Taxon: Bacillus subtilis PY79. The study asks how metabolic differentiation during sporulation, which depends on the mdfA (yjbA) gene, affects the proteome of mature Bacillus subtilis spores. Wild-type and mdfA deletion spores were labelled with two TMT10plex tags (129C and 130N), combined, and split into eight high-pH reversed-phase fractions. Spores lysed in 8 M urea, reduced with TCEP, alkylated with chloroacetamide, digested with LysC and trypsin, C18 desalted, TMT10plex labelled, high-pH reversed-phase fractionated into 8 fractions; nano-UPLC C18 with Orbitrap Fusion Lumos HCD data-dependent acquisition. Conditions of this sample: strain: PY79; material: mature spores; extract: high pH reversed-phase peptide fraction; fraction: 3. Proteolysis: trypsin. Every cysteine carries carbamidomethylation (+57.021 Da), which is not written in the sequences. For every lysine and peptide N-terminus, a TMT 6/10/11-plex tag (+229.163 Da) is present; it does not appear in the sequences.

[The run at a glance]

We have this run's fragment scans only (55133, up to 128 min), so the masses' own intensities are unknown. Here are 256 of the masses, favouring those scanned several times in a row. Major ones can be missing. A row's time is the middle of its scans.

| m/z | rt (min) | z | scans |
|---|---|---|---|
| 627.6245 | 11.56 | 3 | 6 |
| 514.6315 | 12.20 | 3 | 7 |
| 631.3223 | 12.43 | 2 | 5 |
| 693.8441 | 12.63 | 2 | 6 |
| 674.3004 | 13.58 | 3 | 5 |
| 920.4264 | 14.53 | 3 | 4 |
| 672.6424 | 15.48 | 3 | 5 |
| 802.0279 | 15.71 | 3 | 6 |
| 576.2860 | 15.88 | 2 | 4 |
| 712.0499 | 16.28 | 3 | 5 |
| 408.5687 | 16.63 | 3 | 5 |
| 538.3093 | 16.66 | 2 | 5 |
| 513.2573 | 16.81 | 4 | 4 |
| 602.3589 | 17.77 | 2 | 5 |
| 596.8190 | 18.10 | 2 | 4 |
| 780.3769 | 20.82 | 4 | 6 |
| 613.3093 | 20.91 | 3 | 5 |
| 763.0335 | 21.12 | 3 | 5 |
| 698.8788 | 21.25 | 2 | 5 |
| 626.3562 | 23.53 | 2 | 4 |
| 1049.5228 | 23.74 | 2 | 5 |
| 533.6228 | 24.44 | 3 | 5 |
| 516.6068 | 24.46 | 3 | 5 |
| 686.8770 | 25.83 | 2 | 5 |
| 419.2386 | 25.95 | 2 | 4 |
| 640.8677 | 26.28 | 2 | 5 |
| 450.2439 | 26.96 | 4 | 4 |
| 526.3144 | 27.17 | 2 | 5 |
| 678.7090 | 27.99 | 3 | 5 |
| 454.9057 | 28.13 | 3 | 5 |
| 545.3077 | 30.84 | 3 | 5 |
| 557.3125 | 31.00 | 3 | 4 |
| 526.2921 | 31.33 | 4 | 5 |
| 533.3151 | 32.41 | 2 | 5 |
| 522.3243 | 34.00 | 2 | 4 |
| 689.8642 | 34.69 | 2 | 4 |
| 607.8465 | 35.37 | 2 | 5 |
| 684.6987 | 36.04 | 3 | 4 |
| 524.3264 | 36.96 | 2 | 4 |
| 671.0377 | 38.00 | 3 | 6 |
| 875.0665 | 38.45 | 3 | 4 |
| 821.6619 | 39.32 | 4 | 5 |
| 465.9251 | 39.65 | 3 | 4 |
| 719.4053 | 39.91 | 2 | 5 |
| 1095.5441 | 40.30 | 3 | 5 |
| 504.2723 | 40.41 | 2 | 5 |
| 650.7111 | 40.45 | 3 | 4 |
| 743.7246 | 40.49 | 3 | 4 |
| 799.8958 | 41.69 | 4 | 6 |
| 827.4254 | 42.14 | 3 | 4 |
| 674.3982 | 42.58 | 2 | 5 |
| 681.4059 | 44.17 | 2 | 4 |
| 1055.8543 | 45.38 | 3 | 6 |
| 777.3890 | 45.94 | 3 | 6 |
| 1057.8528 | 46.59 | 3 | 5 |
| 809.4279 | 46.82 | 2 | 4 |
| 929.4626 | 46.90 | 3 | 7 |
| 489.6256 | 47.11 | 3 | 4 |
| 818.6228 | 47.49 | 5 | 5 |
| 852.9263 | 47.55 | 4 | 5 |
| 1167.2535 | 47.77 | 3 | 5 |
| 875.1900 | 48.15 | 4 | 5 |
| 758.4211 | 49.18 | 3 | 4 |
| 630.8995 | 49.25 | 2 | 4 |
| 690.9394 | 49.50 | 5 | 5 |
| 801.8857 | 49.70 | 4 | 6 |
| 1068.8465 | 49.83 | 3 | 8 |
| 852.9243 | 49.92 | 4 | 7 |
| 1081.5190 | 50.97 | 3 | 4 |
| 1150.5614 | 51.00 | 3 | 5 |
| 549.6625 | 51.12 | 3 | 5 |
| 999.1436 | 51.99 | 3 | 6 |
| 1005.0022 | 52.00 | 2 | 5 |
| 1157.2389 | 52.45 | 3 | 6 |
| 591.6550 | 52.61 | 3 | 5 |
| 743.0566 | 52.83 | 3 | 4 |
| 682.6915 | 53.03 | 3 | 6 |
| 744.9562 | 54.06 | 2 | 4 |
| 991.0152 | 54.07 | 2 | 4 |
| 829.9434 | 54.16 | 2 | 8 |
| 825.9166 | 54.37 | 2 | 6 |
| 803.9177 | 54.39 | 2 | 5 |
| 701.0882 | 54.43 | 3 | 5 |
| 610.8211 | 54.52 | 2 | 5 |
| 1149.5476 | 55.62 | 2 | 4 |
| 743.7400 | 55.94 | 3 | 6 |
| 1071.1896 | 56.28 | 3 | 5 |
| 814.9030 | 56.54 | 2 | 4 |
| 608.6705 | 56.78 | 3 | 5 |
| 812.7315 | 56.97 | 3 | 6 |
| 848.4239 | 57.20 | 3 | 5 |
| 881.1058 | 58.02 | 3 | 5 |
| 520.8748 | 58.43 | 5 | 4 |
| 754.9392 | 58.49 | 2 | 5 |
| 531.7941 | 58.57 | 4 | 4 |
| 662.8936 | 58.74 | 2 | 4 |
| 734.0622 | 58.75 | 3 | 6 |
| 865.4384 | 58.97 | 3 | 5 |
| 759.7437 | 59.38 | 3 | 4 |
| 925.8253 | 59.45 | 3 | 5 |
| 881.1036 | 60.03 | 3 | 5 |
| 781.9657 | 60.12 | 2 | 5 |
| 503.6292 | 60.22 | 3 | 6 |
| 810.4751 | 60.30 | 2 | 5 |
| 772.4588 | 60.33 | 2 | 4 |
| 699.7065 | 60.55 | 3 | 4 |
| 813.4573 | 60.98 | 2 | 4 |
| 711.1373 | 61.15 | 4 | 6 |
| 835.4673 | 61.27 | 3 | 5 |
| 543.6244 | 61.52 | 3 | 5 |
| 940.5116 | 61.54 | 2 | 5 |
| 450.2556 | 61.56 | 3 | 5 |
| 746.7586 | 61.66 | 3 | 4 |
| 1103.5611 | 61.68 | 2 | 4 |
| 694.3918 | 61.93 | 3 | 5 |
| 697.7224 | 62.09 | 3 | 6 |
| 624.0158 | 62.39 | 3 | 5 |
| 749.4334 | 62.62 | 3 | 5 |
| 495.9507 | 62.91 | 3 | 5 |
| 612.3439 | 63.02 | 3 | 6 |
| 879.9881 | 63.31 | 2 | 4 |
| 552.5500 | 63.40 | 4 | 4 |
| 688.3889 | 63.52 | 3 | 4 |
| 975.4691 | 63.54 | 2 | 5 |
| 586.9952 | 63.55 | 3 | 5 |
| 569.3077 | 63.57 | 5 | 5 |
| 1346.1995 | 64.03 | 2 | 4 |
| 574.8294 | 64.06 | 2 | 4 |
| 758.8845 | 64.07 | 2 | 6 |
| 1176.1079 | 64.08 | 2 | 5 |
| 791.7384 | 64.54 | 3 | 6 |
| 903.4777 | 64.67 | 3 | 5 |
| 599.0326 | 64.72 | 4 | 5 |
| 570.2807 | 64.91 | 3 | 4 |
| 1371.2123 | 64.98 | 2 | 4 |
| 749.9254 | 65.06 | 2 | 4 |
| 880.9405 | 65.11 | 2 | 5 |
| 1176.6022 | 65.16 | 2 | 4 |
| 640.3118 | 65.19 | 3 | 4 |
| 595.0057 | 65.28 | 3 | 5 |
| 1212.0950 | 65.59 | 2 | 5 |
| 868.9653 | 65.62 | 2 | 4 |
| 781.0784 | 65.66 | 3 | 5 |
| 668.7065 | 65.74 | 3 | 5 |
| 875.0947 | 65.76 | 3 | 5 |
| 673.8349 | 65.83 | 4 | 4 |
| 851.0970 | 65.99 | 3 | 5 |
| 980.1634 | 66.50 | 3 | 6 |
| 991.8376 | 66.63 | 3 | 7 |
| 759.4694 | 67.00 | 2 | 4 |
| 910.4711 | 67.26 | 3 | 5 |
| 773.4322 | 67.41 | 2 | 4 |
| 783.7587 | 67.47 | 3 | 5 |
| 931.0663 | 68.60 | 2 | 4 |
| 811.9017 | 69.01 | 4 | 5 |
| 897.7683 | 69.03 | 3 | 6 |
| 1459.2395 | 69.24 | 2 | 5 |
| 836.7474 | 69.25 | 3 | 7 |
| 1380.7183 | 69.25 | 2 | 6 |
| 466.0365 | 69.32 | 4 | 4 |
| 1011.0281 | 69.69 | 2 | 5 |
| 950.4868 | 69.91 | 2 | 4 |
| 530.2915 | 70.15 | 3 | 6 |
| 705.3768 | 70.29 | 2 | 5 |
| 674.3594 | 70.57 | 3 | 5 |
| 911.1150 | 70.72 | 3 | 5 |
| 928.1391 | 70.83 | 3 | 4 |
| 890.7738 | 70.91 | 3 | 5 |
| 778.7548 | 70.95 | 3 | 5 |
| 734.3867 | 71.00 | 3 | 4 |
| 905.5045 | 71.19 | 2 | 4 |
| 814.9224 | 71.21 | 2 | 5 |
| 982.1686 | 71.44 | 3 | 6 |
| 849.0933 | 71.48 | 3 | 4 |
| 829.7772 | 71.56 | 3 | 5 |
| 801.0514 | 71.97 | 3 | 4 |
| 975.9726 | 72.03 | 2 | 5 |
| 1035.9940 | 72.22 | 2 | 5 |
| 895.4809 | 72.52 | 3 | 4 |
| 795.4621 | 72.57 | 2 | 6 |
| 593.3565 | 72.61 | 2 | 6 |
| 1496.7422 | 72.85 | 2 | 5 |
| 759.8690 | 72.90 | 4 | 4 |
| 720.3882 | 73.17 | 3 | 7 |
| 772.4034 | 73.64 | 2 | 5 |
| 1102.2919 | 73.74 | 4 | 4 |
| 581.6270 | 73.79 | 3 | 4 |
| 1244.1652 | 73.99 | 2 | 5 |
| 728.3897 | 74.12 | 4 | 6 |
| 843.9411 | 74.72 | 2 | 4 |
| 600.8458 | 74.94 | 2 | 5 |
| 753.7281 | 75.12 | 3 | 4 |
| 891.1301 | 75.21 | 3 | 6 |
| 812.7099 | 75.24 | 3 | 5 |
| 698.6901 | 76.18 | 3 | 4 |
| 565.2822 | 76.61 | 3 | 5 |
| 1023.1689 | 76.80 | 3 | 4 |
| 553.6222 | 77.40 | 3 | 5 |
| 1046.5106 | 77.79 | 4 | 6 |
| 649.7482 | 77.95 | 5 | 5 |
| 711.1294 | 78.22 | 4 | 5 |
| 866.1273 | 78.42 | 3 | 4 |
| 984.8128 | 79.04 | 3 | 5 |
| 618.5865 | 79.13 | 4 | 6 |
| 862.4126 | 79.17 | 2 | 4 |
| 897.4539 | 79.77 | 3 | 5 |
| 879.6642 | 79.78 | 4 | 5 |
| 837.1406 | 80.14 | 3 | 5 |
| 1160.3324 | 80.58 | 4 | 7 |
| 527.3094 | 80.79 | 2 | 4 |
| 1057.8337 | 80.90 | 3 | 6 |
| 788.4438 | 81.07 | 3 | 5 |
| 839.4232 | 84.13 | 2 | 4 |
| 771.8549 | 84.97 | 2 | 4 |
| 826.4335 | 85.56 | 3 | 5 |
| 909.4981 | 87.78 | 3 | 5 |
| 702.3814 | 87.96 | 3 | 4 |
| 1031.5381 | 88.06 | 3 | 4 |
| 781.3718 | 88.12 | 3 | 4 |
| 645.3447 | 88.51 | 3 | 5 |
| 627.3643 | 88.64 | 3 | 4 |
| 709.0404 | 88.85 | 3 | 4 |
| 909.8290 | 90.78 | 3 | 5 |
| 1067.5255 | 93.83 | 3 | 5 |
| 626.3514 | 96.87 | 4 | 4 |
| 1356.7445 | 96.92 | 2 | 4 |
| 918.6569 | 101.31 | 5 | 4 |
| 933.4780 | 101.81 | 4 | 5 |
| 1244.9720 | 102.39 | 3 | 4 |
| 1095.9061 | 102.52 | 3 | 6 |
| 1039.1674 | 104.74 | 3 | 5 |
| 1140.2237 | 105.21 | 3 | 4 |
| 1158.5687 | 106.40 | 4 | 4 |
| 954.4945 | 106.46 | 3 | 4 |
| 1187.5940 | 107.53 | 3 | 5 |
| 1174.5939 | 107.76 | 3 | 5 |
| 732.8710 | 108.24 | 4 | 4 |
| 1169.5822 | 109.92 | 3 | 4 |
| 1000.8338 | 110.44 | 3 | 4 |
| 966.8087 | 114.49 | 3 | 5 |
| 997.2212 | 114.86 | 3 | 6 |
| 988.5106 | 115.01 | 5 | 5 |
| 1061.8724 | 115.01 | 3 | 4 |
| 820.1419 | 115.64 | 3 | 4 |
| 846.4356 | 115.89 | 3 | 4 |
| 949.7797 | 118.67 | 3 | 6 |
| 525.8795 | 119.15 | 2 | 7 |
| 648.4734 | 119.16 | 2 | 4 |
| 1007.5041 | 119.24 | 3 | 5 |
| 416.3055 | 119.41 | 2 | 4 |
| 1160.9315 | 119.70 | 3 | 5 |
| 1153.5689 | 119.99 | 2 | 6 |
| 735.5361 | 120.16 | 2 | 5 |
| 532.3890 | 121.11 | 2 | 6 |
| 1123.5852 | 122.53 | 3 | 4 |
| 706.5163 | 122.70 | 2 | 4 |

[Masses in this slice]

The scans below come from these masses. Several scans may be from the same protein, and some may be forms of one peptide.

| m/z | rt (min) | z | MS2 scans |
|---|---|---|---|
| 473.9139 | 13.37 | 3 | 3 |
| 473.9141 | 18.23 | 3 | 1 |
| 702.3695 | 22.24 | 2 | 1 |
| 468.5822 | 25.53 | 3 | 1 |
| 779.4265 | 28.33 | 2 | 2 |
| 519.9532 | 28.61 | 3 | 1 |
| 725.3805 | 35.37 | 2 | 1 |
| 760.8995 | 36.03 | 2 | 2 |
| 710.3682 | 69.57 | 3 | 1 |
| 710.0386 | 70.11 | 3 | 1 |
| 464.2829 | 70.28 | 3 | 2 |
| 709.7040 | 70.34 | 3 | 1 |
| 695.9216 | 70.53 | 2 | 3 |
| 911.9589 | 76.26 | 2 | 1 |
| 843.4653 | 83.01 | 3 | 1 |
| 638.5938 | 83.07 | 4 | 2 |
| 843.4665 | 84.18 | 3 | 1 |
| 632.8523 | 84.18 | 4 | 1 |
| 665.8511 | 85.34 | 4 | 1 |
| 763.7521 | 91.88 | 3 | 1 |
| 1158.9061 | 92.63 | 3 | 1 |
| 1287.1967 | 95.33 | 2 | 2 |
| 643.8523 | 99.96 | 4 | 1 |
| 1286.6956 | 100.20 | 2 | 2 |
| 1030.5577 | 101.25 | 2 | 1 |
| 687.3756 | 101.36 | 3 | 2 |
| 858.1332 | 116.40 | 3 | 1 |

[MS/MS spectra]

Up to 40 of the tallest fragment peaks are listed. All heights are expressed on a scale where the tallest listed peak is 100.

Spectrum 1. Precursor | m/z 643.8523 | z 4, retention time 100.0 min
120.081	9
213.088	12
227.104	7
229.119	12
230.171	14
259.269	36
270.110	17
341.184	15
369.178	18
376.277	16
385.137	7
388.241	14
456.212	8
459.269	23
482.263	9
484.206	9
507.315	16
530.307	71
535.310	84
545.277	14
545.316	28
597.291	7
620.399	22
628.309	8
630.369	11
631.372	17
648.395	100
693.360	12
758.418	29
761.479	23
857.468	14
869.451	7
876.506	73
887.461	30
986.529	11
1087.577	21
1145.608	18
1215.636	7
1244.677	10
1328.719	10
Fragment annotation:
120.08,immonium F
213.09,int DP
229.12,int ID
230.17,tag ion
270.11,int PDG
369.18,int PDGV
385.14,int DPDG
388.24,b2+
459.27,y5+
482.26,int PDGVI
507.32,a3+
530.31,y6+
535.31,b3+
620.40,a4+
628.31,y7-NH3+
648.40,b4+
758.42,y8+
761.48,b5+
869.45,y9-H2O+
876.51,b6+
887.46,y9+
986.53,y10+
1087.58,y11+
1145.61,b9+
1215.64,y12+
1244.68,b10+
1328.72,y13+
Top candidate: GTFIIDPDGVIQTVEIN(deam)AGGIGR [very high]
Protein: Alkyl hydroperoxide reductase C (ahpC, P80239)

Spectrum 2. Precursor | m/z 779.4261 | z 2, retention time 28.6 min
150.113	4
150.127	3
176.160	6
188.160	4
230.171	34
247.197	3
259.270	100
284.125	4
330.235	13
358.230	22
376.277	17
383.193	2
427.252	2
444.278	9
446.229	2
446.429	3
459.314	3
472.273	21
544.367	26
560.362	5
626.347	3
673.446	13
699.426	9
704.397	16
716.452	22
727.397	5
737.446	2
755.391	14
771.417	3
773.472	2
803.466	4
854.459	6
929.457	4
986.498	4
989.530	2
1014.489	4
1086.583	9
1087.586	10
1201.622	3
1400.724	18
Fragment annotation:
230.17,tag ion
284.13,int PGE
330.24,a1+
358.23,b1+
376.28,y1+
383.19,int PGEV
444.28,a2+
472.27,b2+
544.37,y3+
626.35,b4+
704.40,y4+
727.40,a5+
755.39,b5+
803.47,y5+
854.46,b6+
986.50,a7+
989.53,y7+
1014.49,b7+
1086.58,y8+
1087.59,y8+ 13C
Top candidate: QNPGEVCPAK [very high]
Protein: Alkyl hydroperoxide reductase C (ahpC, P80239)

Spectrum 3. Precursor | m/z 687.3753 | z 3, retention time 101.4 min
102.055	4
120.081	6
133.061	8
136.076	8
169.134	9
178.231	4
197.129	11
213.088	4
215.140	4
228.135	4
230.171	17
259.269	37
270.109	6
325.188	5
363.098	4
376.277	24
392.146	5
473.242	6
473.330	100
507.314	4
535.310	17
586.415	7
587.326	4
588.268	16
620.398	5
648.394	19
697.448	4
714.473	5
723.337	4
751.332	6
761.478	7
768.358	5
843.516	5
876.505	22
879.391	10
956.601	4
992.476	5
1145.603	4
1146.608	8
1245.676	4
Against scan 1, this peptide measures about 512.28 Da lighter. Recurring here: that scan's b3+, b4+, b5+, b6+ and b9+.
Fragment annotation:
102.06,immonium E
120.08,immonium F
133.06,y1+
228.14,y2-H2O+
230.17,tag ion
270.11,int PDG
507.31,a3+
535.31,b3+
620.40,a4+
648.39,b4+
761.48,b5+
876.51,b6+
1145.60,b9+
Top candidate: GTFIIDPDGVIQTVEIN [high]
Protein: Alkyl hydroperoxide reductase C (ahpC, P80239)

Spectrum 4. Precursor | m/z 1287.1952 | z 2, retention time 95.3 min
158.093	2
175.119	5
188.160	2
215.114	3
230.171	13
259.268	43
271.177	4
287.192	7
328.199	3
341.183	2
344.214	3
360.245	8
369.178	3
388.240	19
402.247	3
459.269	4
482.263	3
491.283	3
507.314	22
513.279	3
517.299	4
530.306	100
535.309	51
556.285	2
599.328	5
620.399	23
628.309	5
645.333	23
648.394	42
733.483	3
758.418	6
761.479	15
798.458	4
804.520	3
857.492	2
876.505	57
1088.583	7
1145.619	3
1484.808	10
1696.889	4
Fragment annotation:
158.09,y1-NH3+
175.12,y1+
215.11,y2-NH3+
230.17,tag ion
287.19,b1+
328.20,y3-NH3+
360.25,a2+
369.18,int PDGV
388.24,b2+
402.25,y4+
459.27,y5+
482.26,int PDGVI
507.31,a3+
513.28,y6-NH3+
517.30,b3-H2O+
530.31,y6+
535.31,b3+
620.40,a4+
628.31,y7-NH3+
645.33,y7+
648.39,b4+
733.48,a5+
758.42,y8+
761.48,b5+
876.51,b6+
1088.58,b8+
1484.81,y15+
1696.89,y17+
Top candidate: GTFIIDPDGVIQTVEIN(deam)AGGIGR isolated at M+1 [high]
Protein: Alkyl hydroperoxide reductase C (ahpC, P80239)

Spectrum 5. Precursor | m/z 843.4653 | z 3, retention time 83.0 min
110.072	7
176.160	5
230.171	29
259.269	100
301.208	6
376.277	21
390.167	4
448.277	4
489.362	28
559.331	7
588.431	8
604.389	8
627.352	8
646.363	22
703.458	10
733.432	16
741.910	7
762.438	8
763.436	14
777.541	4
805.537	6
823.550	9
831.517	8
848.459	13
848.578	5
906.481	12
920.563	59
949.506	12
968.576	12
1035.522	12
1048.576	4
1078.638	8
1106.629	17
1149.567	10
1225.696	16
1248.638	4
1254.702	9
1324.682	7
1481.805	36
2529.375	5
Fragment annotation:
230.17,tag ion
301.21,b1+
376.28,y1+
448.28,b2+
489.36,y2+
604.39,y3+
627.35,b7++
733.43,y4+
777.54,a3+
805.54,b3+
920.56,b4+
1078.64,a6+
1106.63,b6+
1481.81,b9+
Top candidate: AFKN(deam)GEFIDVTNEDLK [high]
Protein: Alkyl hydroperoxide reductase C (ahpC, P80239)

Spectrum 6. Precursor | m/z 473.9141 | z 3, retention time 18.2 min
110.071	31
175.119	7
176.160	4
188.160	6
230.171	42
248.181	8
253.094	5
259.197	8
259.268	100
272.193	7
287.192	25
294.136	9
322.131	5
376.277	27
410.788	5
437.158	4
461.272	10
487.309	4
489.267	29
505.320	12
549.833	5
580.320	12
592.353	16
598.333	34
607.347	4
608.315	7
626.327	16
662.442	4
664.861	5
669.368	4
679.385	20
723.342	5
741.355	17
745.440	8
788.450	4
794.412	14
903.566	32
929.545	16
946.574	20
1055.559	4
Fragment annotation:
110.07,immonium H
230.17,tag ion
253.09,int HD
259.20,a1+
287.19,b1+
376.28,y1+
461.27,a2+
487.31,y2-H2O+
489.27,b2+
505.32,y2+
592.35,y3+
598.33,a3+
608.32,b3-H2O+
626.33,b3+
679.39,y4+
723.34,b4-H2O+
741.36,b4+
794.41,y5+
Top candidate: GW(ox)HDSSEK [high]
Protein: Alkyl hydroperoxide reductase C (ahpC, P80239)

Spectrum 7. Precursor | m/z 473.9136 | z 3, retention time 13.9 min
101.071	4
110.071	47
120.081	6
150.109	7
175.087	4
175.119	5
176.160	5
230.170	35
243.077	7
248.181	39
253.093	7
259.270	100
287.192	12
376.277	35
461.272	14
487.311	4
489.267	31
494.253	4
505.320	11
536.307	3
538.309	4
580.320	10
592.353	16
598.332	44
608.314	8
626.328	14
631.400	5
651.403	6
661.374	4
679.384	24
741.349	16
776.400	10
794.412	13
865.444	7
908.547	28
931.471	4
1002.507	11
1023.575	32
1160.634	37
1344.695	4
The same precursor as scan 6, but 4 min earlier. Shared peaks include that scan's b2+, b3+, b4+, y1+, y2+, y3+, y4+ and y5+.
Fragment annotation:
110.07,immonium H
230.17,tag ion
253.09,int HD
287.19,b1+
376.28,y1+
461.27,a2+
487.31,y2-H2O+
489.27,b2+
505.32,y2+
592.35,y3+
598.33,a3+
608.31,b3-H2O+
626.33,b3+
661.37,y4-H2O+
679.38,y4+
741.35,b4+
776.40,y5-H2O+
794.41,y5+
931.47,y6+
Top candidate: GW(ox)HDSSEK [high]
Protein: Alkyl hydroperoxide reductase C (ahpC, P80239)

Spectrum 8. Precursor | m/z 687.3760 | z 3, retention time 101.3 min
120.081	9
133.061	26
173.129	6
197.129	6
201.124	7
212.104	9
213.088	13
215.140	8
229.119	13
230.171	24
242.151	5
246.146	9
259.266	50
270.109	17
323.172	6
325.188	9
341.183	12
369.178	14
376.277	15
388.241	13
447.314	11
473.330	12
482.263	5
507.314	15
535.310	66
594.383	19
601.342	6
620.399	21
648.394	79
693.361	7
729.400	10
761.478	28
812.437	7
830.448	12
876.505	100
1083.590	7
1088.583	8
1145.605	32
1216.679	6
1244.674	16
Same precursor as scan 3 and at about the same time. Recurring here: that scan's b3+, b4+, b5+, b6+, b9+ and y1+.
Fragment annotation:
120.08,immonium F
133.06,y1+
173.13,int TV-CO
201.12,int TV
213.09,int DP
229.12,y2-NH3+
230.17,tag ion
242.15,int IQ
246.15,y2+
270.11,int PDG
369.18,int PDGV
388.24,b2+
482.26,int PDGVI
507.31,a3+
535.31,b3+
620.40,a4+
648.39,b4+
761.48,b5+
876.51,b6+
1088.58,b8+
1145.61,b9+
1216.68,a10+
1244.67,b10+
Top candidate: GTFIIDPDGVIQTVEIN [very high]
Protein: Alkyl hydroperoxide reductase C (ahpC, P80239)

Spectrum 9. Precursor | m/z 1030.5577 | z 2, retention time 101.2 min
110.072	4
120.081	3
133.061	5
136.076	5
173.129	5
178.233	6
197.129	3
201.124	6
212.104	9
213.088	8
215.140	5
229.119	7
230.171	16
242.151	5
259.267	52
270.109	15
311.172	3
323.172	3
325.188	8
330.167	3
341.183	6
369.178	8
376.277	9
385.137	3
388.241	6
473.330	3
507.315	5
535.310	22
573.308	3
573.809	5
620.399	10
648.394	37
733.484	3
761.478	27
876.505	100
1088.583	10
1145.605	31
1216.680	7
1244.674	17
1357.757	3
Same neutral mass as scan 3, in a different charge state and at about the same time. The peaks in common include that scan's b3+, b4+, b5+, b6+, b9+ and y1+.
Fragment annotation:
120.08,immonium F
133.06,y1+
173.13,int TV-CO
201.12,int TV
213.09,int DP
229.12,y2-NH3+
230.17,tag ion
242.15,int IQ
270.11,int PDG
330.17,int TVE
369.18,int PDGV
385.14,int DPDG
388.24,b2+
507.32,a3+
535.31,b3+
620.40,a4+
648.39,b4+
733.48,a5+
761.48,b5+
876.51,b6+
1088.58,b8+
1145.61,b9+
1216.68,a10+
1244.67,b10+
1357.76,b11+
Top candidate: GTFIIDPDGVIQTVEIN [very high]
Protein: Alkyl hydroperoxide reductase C (ahpC, P80239)

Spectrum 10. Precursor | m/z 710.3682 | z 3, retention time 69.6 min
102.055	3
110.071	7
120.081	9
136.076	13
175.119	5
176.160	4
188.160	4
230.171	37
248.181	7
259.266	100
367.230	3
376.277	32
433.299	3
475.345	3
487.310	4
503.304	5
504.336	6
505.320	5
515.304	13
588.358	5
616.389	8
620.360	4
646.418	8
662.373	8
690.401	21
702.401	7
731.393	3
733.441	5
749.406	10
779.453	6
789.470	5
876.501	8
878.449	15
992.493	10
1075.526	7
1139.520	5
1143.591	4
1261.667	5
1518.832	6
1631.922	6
Fragment annotation:
102.06,immonium E
120.08,immonium F
230.17,tag ion
376.28,y1+
487.31,a3+
504.34,y2+
515.30,b3+
662.37,b4+
690.40,y4+
731.39,b5-H2O+
749.41,b5+
789.47,y5+
876.50,y6+
878.45,b6+
992.49,b7+
1075.53,b8-CH4SO+
1139.52,b8+
Top candidate: GLDFSENM(ox)LSVGEQK isolated at M+1 [very high]
Protein: Demethylmenaquinone methyltransferase (menG, P31113)

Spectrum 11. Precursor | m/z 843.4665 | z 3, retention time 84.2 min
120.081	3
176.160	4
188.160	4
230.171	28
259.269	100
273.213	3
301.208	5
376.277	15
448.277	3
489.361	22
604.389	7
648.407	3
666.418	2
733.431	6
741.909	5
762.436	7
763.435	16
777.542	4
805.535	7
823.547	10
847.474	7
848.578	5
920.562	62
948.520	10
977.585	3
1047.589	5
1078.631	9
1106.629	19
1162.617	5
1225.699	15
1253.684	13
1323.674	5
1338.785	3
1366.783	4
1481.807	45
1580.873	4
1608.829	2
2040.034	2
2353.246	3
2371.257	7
Same precursor as scan 5. The peaks in common include that scan's b3+, b4+, b6+, b9+, y1+, y2+, y3+ and y4+.
Fragment annotation:
120.08,immonium F
230.17,tag ion
273.21,a1+
301.21,b1+
376.28,y1+
448.28,b2+
489.36,y2+
604.39,y3+
733.43,y4+
777.54,a3+
805.54,b3+
847.47,y5+
920.56,b4+
948.52,y6+
977.59,b5+
1047.59,y7+
1078.63,a6+
1106.63,b6+
1162.62,y8+
1338.79,a8+
1366.78,b8+
1481.81,b9+
1580.87,b10+
1608.83,y12+
2040.03,b14+
Top candidate: AFKN(deam)GEFIDVTNEDLK [very high]
Protein: Alkyl hydroperoxide reductase C (ahpC, P80239)

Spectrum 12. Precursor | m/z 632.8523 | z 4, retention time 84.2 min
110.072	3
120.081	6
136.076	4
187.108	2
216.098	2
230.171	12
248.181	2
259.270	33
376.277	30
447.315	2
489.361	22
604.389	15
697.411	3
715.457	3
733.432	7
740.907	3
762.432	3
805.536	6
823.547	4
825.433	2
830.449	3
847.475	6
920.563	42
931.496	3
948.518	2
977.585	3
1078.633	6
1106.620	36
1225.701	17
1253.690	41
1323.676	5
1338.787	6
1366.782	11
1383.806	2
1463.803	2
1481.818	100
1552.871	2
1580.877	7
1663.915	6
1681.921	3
The same neutral mass as scan 11, in a different charge state and at about the same time. Shared peaks include scan 11's b9+, b10+, y1+, y2+, y3+, y4+, y5+ and y6+.
Fragment annotation:
120.08,immonium F
216.10,int TN
230.17,tag ion
376.28,y1+
489.36,y2+
604.39,y3+
733.43,y4+
805.54,b3+
830.45,y5-NH3+
847.48,y5+
920.56,b4+
931.50,y6-NH3+
948.52,y6+
977.59,b5+
1078.63,a6+
1106.62,b6+
1225.70,a7+
1253.69,b7+
1338.79,a8+
1366.78,b8+
1463.80,b9-H2O+
1481.82,b9+
1580.88,b10+
1663.92,b11-H2O+
1681.92,b11+
Top candidate: AFKN(deam)GEFIDVTNEDLK [very high]
Protein: Alkyl hydroperoxide reductase C (ahpC, P80239)

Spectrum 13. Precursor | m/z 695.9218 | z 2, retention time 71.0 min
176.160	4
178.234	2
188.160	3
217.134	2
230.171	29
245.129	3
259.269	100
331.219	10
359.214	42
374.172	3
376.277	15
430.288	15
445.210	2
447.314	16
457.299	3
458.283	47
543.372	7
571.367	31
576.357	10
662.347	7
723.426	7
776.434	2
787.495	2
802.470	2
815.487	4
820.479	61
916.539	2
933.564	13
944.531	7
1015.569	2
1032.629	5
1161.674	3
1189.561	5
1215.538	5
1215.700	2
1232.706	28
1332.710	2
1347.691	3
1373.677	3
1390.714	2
Fragment annotation:
217.13,int PF-CO
230.17,tag ion
245.13,int PF
331.22,a1+
359.21,b1+
374.17,int PFE
376.28,y1+
430.29,a2+
445.21,int PFEA
447.31,y2+
458.28,b2+
543.37,a3+
571.37,b3+
576.36,y3+
723.43,y4+
787.50,a5+
802.47,y5-H2O+
815.49,b5+
820.48,y5+
916.54,y6-NH3+
933.56,y6+
944.53,b6+
1015.57,b7+
1032.63,y7+
Top candidate: EVLPFEAK [very high]
Protein: Alkyl hydroperoxide reductase C (ahpC, P80239)

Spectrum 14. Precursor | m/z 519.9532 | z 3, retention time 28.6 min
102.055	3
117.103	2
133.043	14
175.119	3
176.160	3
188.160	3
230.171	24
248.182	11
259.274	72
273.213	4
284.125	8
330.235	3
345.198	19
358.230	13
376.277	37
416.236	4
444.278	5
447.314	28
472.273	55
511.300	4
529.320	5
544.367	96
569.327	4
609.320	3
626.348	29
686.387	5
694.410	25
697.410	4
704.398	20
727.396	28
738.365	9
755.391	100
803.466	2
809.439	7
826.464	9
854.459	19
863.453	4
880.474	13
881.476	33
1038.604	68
Same neutral mass as scan 2, at another charge and at about the same time. Shared peaks include scan 2's b2+, b4+, b5+, b6+, y1+, y3+, y4+ and y5+.
Fragment annotation:
102.06,immonium E
133.04,immonium C(cam)
230.17,tag ion
284.13,int PGE
330.24,a1+
358.23,b1+
376.28,y1+
444.28,a2+
447.31,y2+
472.27,b2+
544.37,y3+
569.33,b3+
609.32,b4-NH3+
626.35,b4+
686.39,y4-H2O+
704.40,y4+
727.40,a5+
738.37,b5-NH3+
755.39,b5+
803.47,y5+
826.46,a6+
854.46,b6+
Top candidate: QNPGEVCPAK [very high]
Protein: Alkyl hydroperoxide reductase C (ahpC, P80239)

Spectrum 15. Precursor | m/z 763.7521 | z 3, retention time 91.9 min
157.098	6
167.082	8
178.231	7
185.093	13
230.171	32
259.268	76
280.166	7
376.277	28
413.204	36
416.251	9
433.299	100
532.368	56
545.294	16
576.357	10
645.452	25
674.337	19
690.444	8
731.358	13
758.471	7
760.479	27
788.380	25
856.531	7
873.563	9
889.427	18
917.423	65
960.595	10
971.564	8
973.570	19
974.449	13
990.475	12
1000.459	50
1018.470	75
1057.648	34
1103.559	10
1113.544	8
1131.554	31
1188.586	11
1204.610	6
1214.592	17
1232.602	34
Fragment annotation:
157.10,int VG
167.08,int PS-H2O
185.09,int PS
230.17,tag ion
376.28,y1+
413.20,int PSLD
416.25,b1+
433.30,y2+
532.37,y3+
545.29,b2+
645.45,y4+
674.34,b3+
731.36,b4+
760.48,y5+
788.38,b5+
856.53,y6-NH3+
873.56,y6+
889.43,a6+
917.42,b6+
960.60,y7+
990.48,a7+
1000.46,b7-H2O+
1018.47,b7+
1057.65,y8+
1103.56,a8+
1113.54,b8-H2O+
1131.55,b8+
1204.61,a9+
1214.59,b9-H2O+
1232.60,b9+
Top candidate: WEEGGETLTPSLDLVGK [very high]
Protein: Alkyl hydroperoxide reductase C (ahpC, P80239)

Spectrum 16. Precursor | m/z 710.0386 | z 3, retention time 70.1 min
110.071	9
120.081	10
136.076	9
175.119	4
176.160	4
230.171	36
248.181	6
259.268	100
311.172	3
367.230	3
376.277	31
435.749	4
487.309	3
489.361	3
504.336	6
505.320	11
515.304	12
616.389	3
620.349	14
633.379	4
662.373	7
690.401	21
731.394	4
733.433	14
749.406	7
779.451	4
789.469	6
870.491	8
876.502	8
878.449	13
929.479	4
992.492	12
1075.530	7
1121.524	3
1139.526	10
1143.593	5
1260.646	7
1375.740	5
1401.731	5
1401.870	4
Fragment annotation:
120.08,immonium F
230.17,tag ion
376.28,y1+
487.31,a3+
504.34,y2+
515.30,b3+
633.38,y3+
662.37,b4+
690.40,y4+
731.39,b5-H2O+
749.41,b5+
789.47,y5+
876.50,y6+
878.45,b6+
992.49,b7+
1075.53,b8-CH4SO+
1121.52,b8-H2O+
1139.53,b8+
Top candidate: GLDFSENM(ox)LSVGEQK [very high]
Protein: Demethylmenaquinone methyltransferase (menG, P31113)

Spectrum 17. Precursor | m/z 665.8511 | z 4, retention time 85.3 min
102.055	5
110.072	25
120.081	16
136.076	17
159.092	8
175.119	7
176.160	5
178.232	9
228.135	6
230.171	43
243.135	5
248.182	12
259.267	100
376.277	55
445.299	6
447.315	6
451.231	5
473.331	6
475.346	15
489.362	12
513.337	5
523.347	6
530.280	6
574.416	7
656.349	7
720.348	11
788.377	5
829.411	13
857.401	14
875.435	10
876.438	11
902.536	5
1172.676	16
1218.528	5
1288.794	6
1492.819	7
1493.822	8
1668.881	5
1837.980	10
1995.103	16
Fragment annotation: no assignments
Top candidate: none found

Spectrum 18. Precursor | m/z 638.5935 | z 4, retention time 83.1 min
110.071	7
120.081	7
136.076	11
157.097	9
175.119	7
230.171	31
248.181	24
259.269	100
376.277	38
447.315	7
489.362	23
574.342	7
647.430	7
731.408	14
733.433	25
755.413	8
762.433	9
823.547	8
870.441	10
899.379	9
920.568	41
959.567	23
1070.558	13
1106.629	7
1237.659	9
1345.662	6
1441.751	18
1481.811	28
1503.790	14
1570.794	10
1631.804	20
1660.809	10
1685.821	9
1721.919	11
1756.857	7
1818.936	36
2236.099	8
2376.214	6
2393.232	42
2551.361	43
Fragment annotation:
120.08,immonium F
230.17,tag ion
376.28,y1+
489.36,y2+
733.43,y4+
959.57,b5-NH3+
1818.94,b12+
2551.36,p+
Top candidate: AFKNGEFIDVTNEDLK, carrying an aluminium ion in place of three protons (+23.958 Da) at an undetermined site [low]
Protein: Alkyl hydroperoxide reductase C (ahpC, P80239), if the peptide is right

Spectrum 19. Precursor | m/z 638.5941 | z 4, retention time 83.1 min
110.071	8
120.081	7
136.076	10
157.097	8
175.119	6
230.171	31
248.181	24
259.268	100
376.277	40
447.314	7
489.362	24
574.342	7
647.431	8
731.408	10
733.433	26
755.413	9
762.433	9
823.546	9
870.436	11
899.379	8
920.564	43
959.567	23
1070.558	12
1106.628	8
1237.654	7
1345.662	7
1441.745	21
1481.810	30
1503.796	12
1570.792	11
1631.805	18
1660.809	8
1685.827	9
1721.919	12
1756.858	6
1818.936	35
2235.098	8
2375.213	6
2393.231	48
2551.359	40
Fragment annotation:
120.08,immonium F
230.17,tag ion
376.28,y1+
489.36,y2+
733.43,y4+
959.57,b5-NH3+
1818.94,b12+
2551.36,p+
Top candidate: AFKNGEFIDVTNEDLK, carrying an aluminium ion in place of three protons (+23.958 Da) at an undetermined site [low]
Protein: Alkyl hydroperoxide reductase C (ahpC, P80239), if the peptide is right

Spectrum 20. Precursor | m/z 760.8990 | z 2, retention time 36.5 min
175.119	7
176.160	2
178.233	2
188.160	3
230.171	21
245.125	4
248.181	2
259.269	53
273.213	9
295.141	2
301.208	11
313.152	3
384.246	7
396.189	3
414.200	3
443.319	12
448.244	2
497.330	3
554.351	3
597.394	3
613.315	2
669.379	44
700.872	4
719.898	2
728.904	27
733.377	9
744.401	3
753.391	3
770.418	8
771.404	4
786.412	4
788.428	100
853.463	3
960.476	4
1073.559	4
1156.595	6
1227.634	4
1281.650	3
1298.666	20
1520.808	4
Fragment annotation:
175.12,y1+
230.17,tag ion
245.13,y2-NH3+
273.21,a1+
295.14,int PSQ-H2O
301.21,b1+
313.15,int PSQ
384.25,b2-CH4SO+
414.20,int PSQT
448.24,b2+
497.33,b3-CH4SO+
554.35,b4-CH4SO+
669.38,b5-CH4SO+
728.90,p-CH4SO++
733.38,b5+
770.42,y7-H2O+
771.40,y7-NH3+
788.43,y7+
853.46,b7-CH4SO+
960.48,y9+
1073.56,y10+
1156.60,y11-CH4SO+
Top candidate: AM(ox)IGDPSQTISR [moderate]
Protein: Alkyl hydroperoxide reductase C (ahpC, P80239), if the peptide is right

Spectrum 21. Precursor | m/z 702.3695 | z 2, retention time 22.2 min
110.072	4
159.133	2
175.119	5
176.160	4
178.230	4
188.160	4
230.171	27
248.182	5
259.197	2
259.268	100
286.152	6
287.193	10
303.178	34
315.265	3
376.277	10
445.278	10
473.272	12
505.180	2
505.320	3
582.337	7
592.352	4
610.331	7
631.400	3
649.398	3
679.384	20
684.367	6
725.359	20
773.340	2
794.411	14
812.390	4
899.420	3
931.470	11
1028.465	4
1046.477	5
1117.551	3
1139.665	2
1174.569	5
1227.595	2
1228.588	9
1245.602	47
Compared with scan 7, this peptide measures about 15.99 Da lighter. Recurring here: that scan's b1+, y1+, y2+, y3+, y4+, y5+ and y6+. Shifted by that mass: that scan's b2+ to 473.27, b3+ to 610.33, b4+ to 725.36.
Fragment annotation:
110.07,immonium H
230.17,tag ion
259.20,a1+
287.19,b1+
376.28,y1+
445.28,a2+
473.27,b2+
505.32,y2+
582.34,a3+
592.35,y3+
610.33,b3+
679.38,y4+
725.36,b4+
794.41,y5+
812.39,b5+
899.42,b6+
931.47,y6+
1028.47,b7+
1117.55,y7+
Top candidate: GWHDSSEK [very high]
Protein: Alkyl hydroperoxide reductase C (ahpC, P80239)

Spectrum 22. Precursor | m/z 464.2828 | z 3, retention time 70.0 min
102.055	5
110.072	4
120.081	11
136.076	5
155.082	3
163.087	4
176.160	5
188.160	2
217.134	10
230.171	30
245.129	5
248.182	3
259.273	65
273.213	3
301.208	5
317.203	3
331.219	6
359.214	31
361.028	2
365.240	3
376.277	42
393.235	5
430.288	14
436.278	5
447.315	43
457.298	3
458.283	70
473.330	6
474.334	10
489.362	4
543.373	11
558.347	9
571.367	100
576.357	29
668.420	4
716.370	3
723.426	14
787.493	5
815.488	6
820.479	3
Same neutral mass as scan 13, at another charge. Shared peaks include that scan's b2+, b3+, b5+, y1+, y2+, y3+, y4+ and y5+.
Fragment annotation:
102.06,immonium E
120.08,immonium F
217.13,int PF-CO
230.17,tag ion
245.13,int PF
331.22,a1+
359.21,b1+
376.28,y1+
430.29,a2+
447.32,y2+
458.28,b2+
543.37,a3+
558.35,y3-H2O+
571.37,b3+
576.36,y3+
668.42,b4+
723.43,y4+
787.49,a5+
815.49,b5+
820.48,y5+
Top candidate: EVLPFEAK [very high]
Protein: Alkyl hydroperoxide reductase C (ahpC, P80239)

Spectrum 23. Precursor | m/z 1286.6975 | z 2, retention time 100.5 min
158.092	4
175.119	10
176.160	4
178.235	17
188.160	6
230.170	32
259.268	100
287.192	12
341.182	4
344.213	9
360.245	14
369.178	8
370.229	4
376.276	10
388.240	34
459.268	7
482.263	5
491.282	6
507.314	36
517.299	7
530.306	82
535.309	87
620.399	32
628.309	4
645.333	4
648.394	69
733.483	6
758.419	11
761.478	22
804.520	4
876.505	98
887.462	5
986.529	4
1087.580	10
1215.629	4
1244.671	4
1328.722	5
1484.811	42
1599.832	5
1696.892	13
Same neutral mass as scan 1, in a different charge state. Shared peaks include scan 1's y5+, y6+, y8+, y9+, y10+, y11+, y12+ and y13+.
Fragment annotation:
158.09,y1-NH3+
175.12,y1+
230.17,tag ion
287.19,b1+
360.25,a2+
369.18,int PDGV
370.23,b2-H2O+
388.24,b2+
459.27,y5+
482.26,int PDGVI
507.31,a3+
517.30,b3-H2O+
530.31,y6+
535.31,b3+
620.40,a4+
628.31,y7-NH3+
645.33,y7+
648.39,b4+
733.48,a5+
758.42,y8+
761.48,b5+
876.51,b6+
887.46,y9+
986.53,y10+
1087.58,y11+
1215.63,y12+
1244.67,b10+
1328.72,y13+
1484.81,y15+
1599.83,y16+
1696.89,y17+
Top candidate: GTFIIDPDGVIQTVEIN(deam)AGGIGR [very high]
Protein: Alkyl hydroperoxide reductase C (ahpC, P80239)

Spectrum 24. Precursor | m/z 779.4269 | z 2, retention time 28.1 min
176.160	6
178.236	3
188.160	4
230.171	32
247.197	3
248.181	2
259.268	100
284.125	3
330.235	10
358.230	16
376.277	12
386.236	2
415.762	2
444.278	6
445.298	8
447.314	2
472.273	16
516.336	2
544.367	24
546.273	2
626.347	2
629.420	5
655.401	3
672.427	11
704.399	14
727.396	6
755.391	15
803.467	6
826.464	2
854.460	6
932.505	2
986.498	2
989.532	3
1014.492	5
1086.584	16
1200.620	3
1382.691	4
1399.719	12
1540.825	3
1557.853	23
The same neutral mass as scan 14, in a different charge state. Recurring here: scan 14's b4+, b5+, b6+, y1+, y2+, y3+, y4+ and y5+.
Fragment annotation:
230.17,tag ion
284.13,int PGE
330.24,a1+
358.23,b1+
376.28,y1+
444.28,a2+
447.31,y2+
472.27,b2+
544.37,y3+
626.35,b4+
704.40,y4+
727.40,a5+
755.39,b5+
803.47,y5+
826.46,a6+
854.46,b6+
932.51,y6+
986.50,a7+
989.53,y7+
1014.49,b7+
1086.58,y8+
1200.62,y9+
1557.85,p+
Top candidate: QNPGEVCPAK [very high]
Protein: Alkyl hydroperoxide reductase C (ahpC, P80239)

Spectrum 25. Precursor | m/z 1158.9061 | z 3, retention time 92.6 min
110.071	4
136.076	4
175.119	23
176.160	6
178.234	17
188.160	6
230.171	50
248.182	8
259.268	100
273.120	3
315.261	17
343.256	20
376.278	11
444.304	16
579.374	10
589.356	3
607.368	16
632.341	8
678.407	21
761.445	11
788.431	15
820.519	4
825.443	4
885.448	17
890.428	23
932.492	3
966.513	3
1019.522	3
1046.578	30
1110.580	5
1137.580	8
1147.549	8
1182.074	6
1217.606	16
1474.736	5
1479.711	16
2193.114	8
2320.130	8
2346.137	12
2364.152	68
Fragment annotation:
136.08,immonium Y
175.12,y1+
230.17,tag ion
273.12,y2-NH3+
315.26,a1+
343.26,b1+
444.30,b2+
579.37,a3+
589.36,b3-H2O+
607.37,b3+
632.34,y6+
678.41,b4+
761.45,b5-CH4SO+
825.44,b5+
890.43,y8+
1046.58,b8-CH4SO+
1110.58,b8+
1217.61,y11+
1479.71,y13+
2193.11,b18-CH4SO+
2346.14,y21-H2O+
2364.15,y21+
Top candidate: ITYAM(ox)IGDPSQTISRN(deam)FDVLDEETGLADR isolated at M+1 [moderate] or ITYAM(ox)IGDPSQTISRNFDVLDEETGLADR isolated at M+2 [very low]
The extra dalton could be deamidation or an isotope peak.
Protein: Alkyl hydroperoxide reductase C (ahpC, P80239)

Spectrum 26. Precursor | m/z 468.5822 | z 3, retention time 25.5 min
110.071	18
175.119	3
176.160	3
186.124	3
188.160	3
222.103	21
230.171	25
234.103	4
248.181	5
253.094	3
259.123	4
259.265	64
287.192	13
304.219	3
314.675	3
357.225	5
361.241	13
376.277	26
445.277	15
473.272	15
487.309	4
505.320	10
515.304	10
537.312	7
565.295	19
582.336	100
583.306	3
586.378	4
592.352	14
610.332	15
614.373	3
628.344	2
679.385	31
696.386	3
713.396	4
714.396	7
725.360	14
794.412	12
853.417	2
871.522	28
The same neutral mass as scan 21, in a different charge state, but 3 min later. Recurring here: scan 21's b2+, b3+, b4+, y1+, y2+, y3+, y4+ and y5+.
Fragment annotation:
110.07,immonium H
230.17,tag ion
253.09,int HD
287.19,b1+
376.28,y1+
445.28,a2+
473.27,b2+
487.31,y2-H2O+
505.32,y2+
582.34,a3+
592.35,y3+
610.33,b3+
679.39,y4+
725.36,b4+
794.41,y5+
Top candidate: GWHDSSEK [very high]
Protein: Alkyl hydroperoxide reductase C (ahpC, P80239)

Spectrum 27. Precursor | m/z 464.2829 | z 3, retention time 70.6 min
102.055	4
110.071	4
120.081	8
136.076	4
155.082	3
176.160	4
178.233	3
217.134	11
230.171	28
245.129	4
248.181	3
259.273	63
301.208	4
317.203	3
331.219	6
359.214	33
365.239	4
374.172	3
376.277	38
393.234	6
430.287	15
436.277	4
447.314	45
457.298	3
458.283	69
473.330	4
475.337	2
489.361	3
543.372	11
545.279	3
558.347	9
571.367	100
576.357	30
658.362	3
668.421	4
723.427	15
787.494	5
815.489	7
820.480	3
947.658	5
The same precursor as scan 22. Recurring here: that scan's b3+, b4+, b5+, y1+, y2+, y3+, y4+ and y5+.
Fragment annotation:
102.06,immonium E
120.08,immonium F
217.13,int PF-CO
230.17,tag ion
245.13,int PF
331.22,a1+
359.21,b1+
374.17,int PFE
376.28,y1+
430.29,a2+
447.31,y2+
458.28,b2+
543.37,a3+
558.35,y3-H2O+
571.37,b3+
576.36,y3+
668.42,b4+
723.43,y4+
787.49,a5+
815.49,b5+
820.48,y5+
Top candidate: EVLPFEAK [very high]
Protein: Alkyl hydroperoxide reductase C (ahpC, P80239)

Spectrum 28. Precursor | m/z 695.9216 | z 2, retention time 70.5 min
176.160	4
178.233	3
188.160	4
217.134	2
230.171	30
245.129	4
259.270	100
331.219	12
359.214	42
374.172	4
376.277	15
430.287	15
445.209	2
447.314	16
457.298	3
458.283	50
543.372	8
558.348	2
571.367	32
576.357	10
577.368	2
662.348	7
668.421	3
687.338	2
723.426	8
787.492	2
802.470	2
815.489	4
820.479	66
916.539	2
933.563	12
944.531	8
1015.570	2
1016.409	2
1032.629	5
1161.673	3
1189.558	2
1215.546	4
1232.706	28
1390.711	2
Same precursor as scan 13. Recurring here: that scan's b7+, y1+, y2+, y3+, y4+, y5+, y6+ and y7+.
Fragment annotation:
217.13,int PF-CO
230.17,tag ion
245.13,int PF
331.22,a1+
359.21,b1+
374.17,int PFE
376.28,y1+
430.29,a2+
445.21,int PFEA
447.31,y2+
458.28,b2+
543.37,a3+
558.35,y3-H2O+
571.37,b3+
576.36,y3+
668.42,b4+
723.43,y4+
787.49,a5+
802.47,y5-H2O+
815.49,b5+
820.48,y5+
916.54,y6-NH3+
933.56,y6+
944.53,b6+
1015.57,b7+
1032.63,y7+
Top candidate: EVLPFEAK [very high]
Protein: Alkyl hydroperoxide reductase C (ahpC, P80239)

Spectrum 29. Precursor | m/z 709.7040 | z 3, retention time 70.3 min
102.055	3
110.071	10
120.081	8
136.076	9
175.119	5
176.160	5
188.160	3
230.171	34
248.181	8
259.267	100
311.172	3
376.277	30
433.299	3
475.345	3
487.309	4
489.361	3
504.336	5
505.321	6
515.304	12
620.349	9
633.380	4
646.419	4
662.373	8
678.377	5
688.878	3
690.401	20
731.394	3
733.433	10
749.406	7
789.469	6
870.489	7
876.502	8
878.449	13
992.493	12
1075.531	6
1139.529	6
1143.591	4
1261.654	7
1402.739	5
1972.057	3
Fragment annotation:
102.06,immonium E
120.08,immonium F
230.17,tag ion
376.28,y1+
487.31,a3+
504.34,y2+
515.30,b3+
662.37,b4+
731.39,b5-H2O+
749.41,b5+
878.45,b6+
992.49,b7+
1075.53,b8-CH4SO+
1139.53,b8+
Top candidate: GLDFSENM(ox)LSVGQQK [high]
Protein: a variant or close relative of Demethylmenaquinone methyltransferase (menG, P31113)

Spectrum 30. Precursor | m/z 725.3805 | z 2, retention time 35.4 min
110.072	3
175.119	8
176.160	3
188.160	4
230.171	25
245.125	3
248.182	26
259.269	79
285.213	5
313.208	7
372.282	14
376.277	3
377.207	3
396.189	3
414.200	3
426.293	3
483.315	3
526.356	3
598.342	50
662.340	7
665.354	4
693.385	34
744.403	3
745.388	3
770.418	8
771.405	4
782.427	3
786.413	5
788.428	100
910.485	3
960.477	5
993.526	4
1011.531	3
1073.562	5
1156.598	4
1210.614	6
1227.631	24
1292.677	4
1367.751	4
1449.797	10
Fragment annotation:
175.12,y1+
230.17,tag ion
245.13,y2-NH3+
377.21,b1+
414.20,int PSQT
426.29,b2-CH4SO+
483.32,b3-CH4SO+
598.34,b4-CH4SO+
662.34,b4+
693.39,p-CH4SO++
770.42,y7-H2O+
771.41,y7-NH3+
782.43,b6-CH4SO+
788.43,y7+
910.49,b7-CH4SO+
960.48,y9+
1011.53,b8-CH4SO+
1073.56,y10+
Top candidate: M(ox)IGDPSQTISR [moderate]
Protein: Alkyl hydroperoxide reductase C (ahpC, P80239), if the peptide is right

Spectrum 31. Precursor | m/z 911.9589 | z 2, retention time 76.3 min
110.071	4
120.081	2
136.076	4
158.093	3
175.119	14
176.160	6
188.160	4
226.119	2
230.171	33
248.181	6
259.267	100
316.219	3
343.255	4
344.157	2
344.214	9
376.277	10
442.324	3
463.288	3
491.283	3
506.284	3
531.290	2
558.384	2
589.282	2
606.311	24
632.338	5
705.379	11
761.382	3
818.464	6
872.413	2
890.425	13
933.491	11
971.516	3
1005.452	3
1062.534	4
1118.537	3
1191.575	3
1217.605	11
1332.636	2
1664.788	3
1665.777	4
Fragment annotation:
120.08,immonium F
158.09,y1-NH3+
175.12,y1+
230.17,tag ion
316.22,a1+
344.16,y3-NH3+
344.21,b1+
463.29,a2+
491.28,b2+
531.29,y5+
589.28,b3-NH3+
606.31,b3+
632.34,y6+
705.38,b4+
761.38,y7+
818.46,b5+
872.41,y8-H2O+
890.43,y8+
933.49,b6+
1005.45,y9+
1062.53,b7+
1118.54,y10+
1191.58,b8+
1217.61,y11+
1332.64,y12+
Top candidate: NFDVLDEETGLADR [very high]
Protein: Alkyl hydroperoxide reductase C (ahpC, P80239)

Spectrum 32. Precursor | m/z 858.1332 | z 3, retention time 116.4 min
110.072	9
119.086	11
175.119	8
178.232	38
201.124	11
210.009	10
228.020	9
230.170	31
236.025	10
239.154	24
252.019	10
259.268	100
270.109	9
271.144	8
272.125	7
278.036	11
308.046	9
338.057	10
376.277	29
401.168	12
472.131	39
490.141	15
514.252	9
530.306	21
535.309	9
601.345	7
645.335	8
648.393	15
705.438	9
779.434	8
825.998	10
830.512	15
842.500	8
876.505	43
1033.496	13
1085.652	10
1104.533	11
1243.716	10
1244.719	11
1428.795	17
The same neutral mass as scan 1, in a different charge state, but 16 min later. Recurring here: that scan's b3+, b4+, b6+ and y6+.
Fragment annotation:
175.12,y1+
230.17,tag ion
530.31,y6+
535.31,b3+
645.34,y7+
648.39,b4+
876.51,b6+
Top candidate: GTFIIDPDGVIQTVEIN(deam)AGGIGR [high]
Protein: Alkyl hydroperoxide reductase C (ahpC, P80239)

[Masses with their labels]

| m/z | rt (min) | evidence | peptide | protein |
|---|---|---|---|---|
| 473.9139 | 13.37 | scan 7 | GW(ox)HDSSEK | ahpC |
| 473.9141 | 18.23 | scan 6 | GW(ox)HDSSEK | ahpC |
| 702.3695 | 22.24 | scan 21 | GWHDSSEK | ahpC |
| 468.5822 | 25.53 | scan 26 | GWHDSSEK | ahpC |
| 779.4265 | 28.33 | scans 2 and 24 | QNPGEVCPAK | ahpC |
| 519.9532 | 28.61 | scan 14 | QNPGEVCPAK | ahpC |
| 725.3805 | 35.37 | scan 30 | M(ox)IGDPSQTISR (uncertain) | ahpC, if the peptide is right |
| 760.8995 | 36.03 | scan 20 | AM(ox)IGDPSQTISR (uncertain) | ahpC, if the peptide is right |
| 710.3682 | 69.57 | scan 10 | GLDFSENM(ox)LSVGEQK isolated at M+1 | menG |
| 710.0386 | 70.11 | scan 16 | GLDFSENM(ox)LSVGEQK | menG |
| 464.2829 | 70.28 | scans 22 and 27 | EVLPFEAK | ahpC |
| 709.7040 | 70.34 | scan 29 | GLDFSENM(ox)LSVGQQK | a variant or close relative of menG |
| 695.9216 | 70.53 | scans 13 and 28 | EVLPFEAK | ahpC |
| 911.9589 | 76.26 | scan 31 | NFDVLDEETGLADR | ahpC |
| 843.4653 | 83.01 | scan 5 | AFKN(deam)GEFIDVTNEDLK | ahpC |
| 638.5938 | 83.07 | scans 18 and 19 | AFKNGEFIDVTNEDLK and an aluminium ion in place of three protons (+23.958 Da), position not fixed by the fragments (only a guess) | ahpC, if the peptide is right |
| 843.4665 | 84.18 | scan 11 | AFKN(deam)GEFIDVTNEDLK | ahpC |
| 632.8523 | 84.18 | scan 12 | AFKN(deam)GEFIDVTNEDLK | ahpC |
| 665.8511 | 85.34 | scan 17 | unknown | - |
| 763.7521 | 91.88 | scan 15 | WEEGGETLTPSLDLVGK | ahpC |
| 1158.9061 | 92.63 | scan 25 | ITYAM(ox)IGDPSQTISRN(deam)FDVLDEETGLADR isolated at M+1 (uncertain) | ahpC |
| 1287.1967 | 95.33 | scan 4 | GTFIIDPDGVIQTVEIN(deam)AGGIGR isolated at M+1 | ahpC |
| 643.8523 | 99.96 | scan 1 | GTFIIDPDGVIQTVEIN(deam)AGGIGR | ahpC |
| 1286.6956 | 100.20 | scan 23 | GTFIIDPDGVIQTVEIN(deam)AGGIGR | ahpC |
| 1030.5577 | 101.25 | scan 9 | GTFIIDPDGVIQTVEIN | ahpC |
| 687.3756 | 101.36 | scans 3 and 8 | GTFIIDPDGVIQTVEIN | ahpC |
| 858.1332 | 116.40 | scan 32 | GTFIIDPDGVIQTVEIN(deam)AGGIGR | ahpC |

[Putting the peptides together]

- Scans 1, 2, 3, 4, 5, 6, 7, 8, 9, 11, 12, 13, 14, 15, 21, 22, 23, 24, 25, 26, 27, 28, 31 and 32: 9 peptides of Alkyl hydroperoxide reductase C (ahpC, P80239). These scans cover residues 7-30, 81-88, 92-143 and 160-186 of its 187 residues. Scans 18, 19, 20 and 30 may belong here too.
- Scans 10, 16 and 29: 2 peptides of Demethylmenaquinone methyltransferase (menG, P31113) or of its close relatives.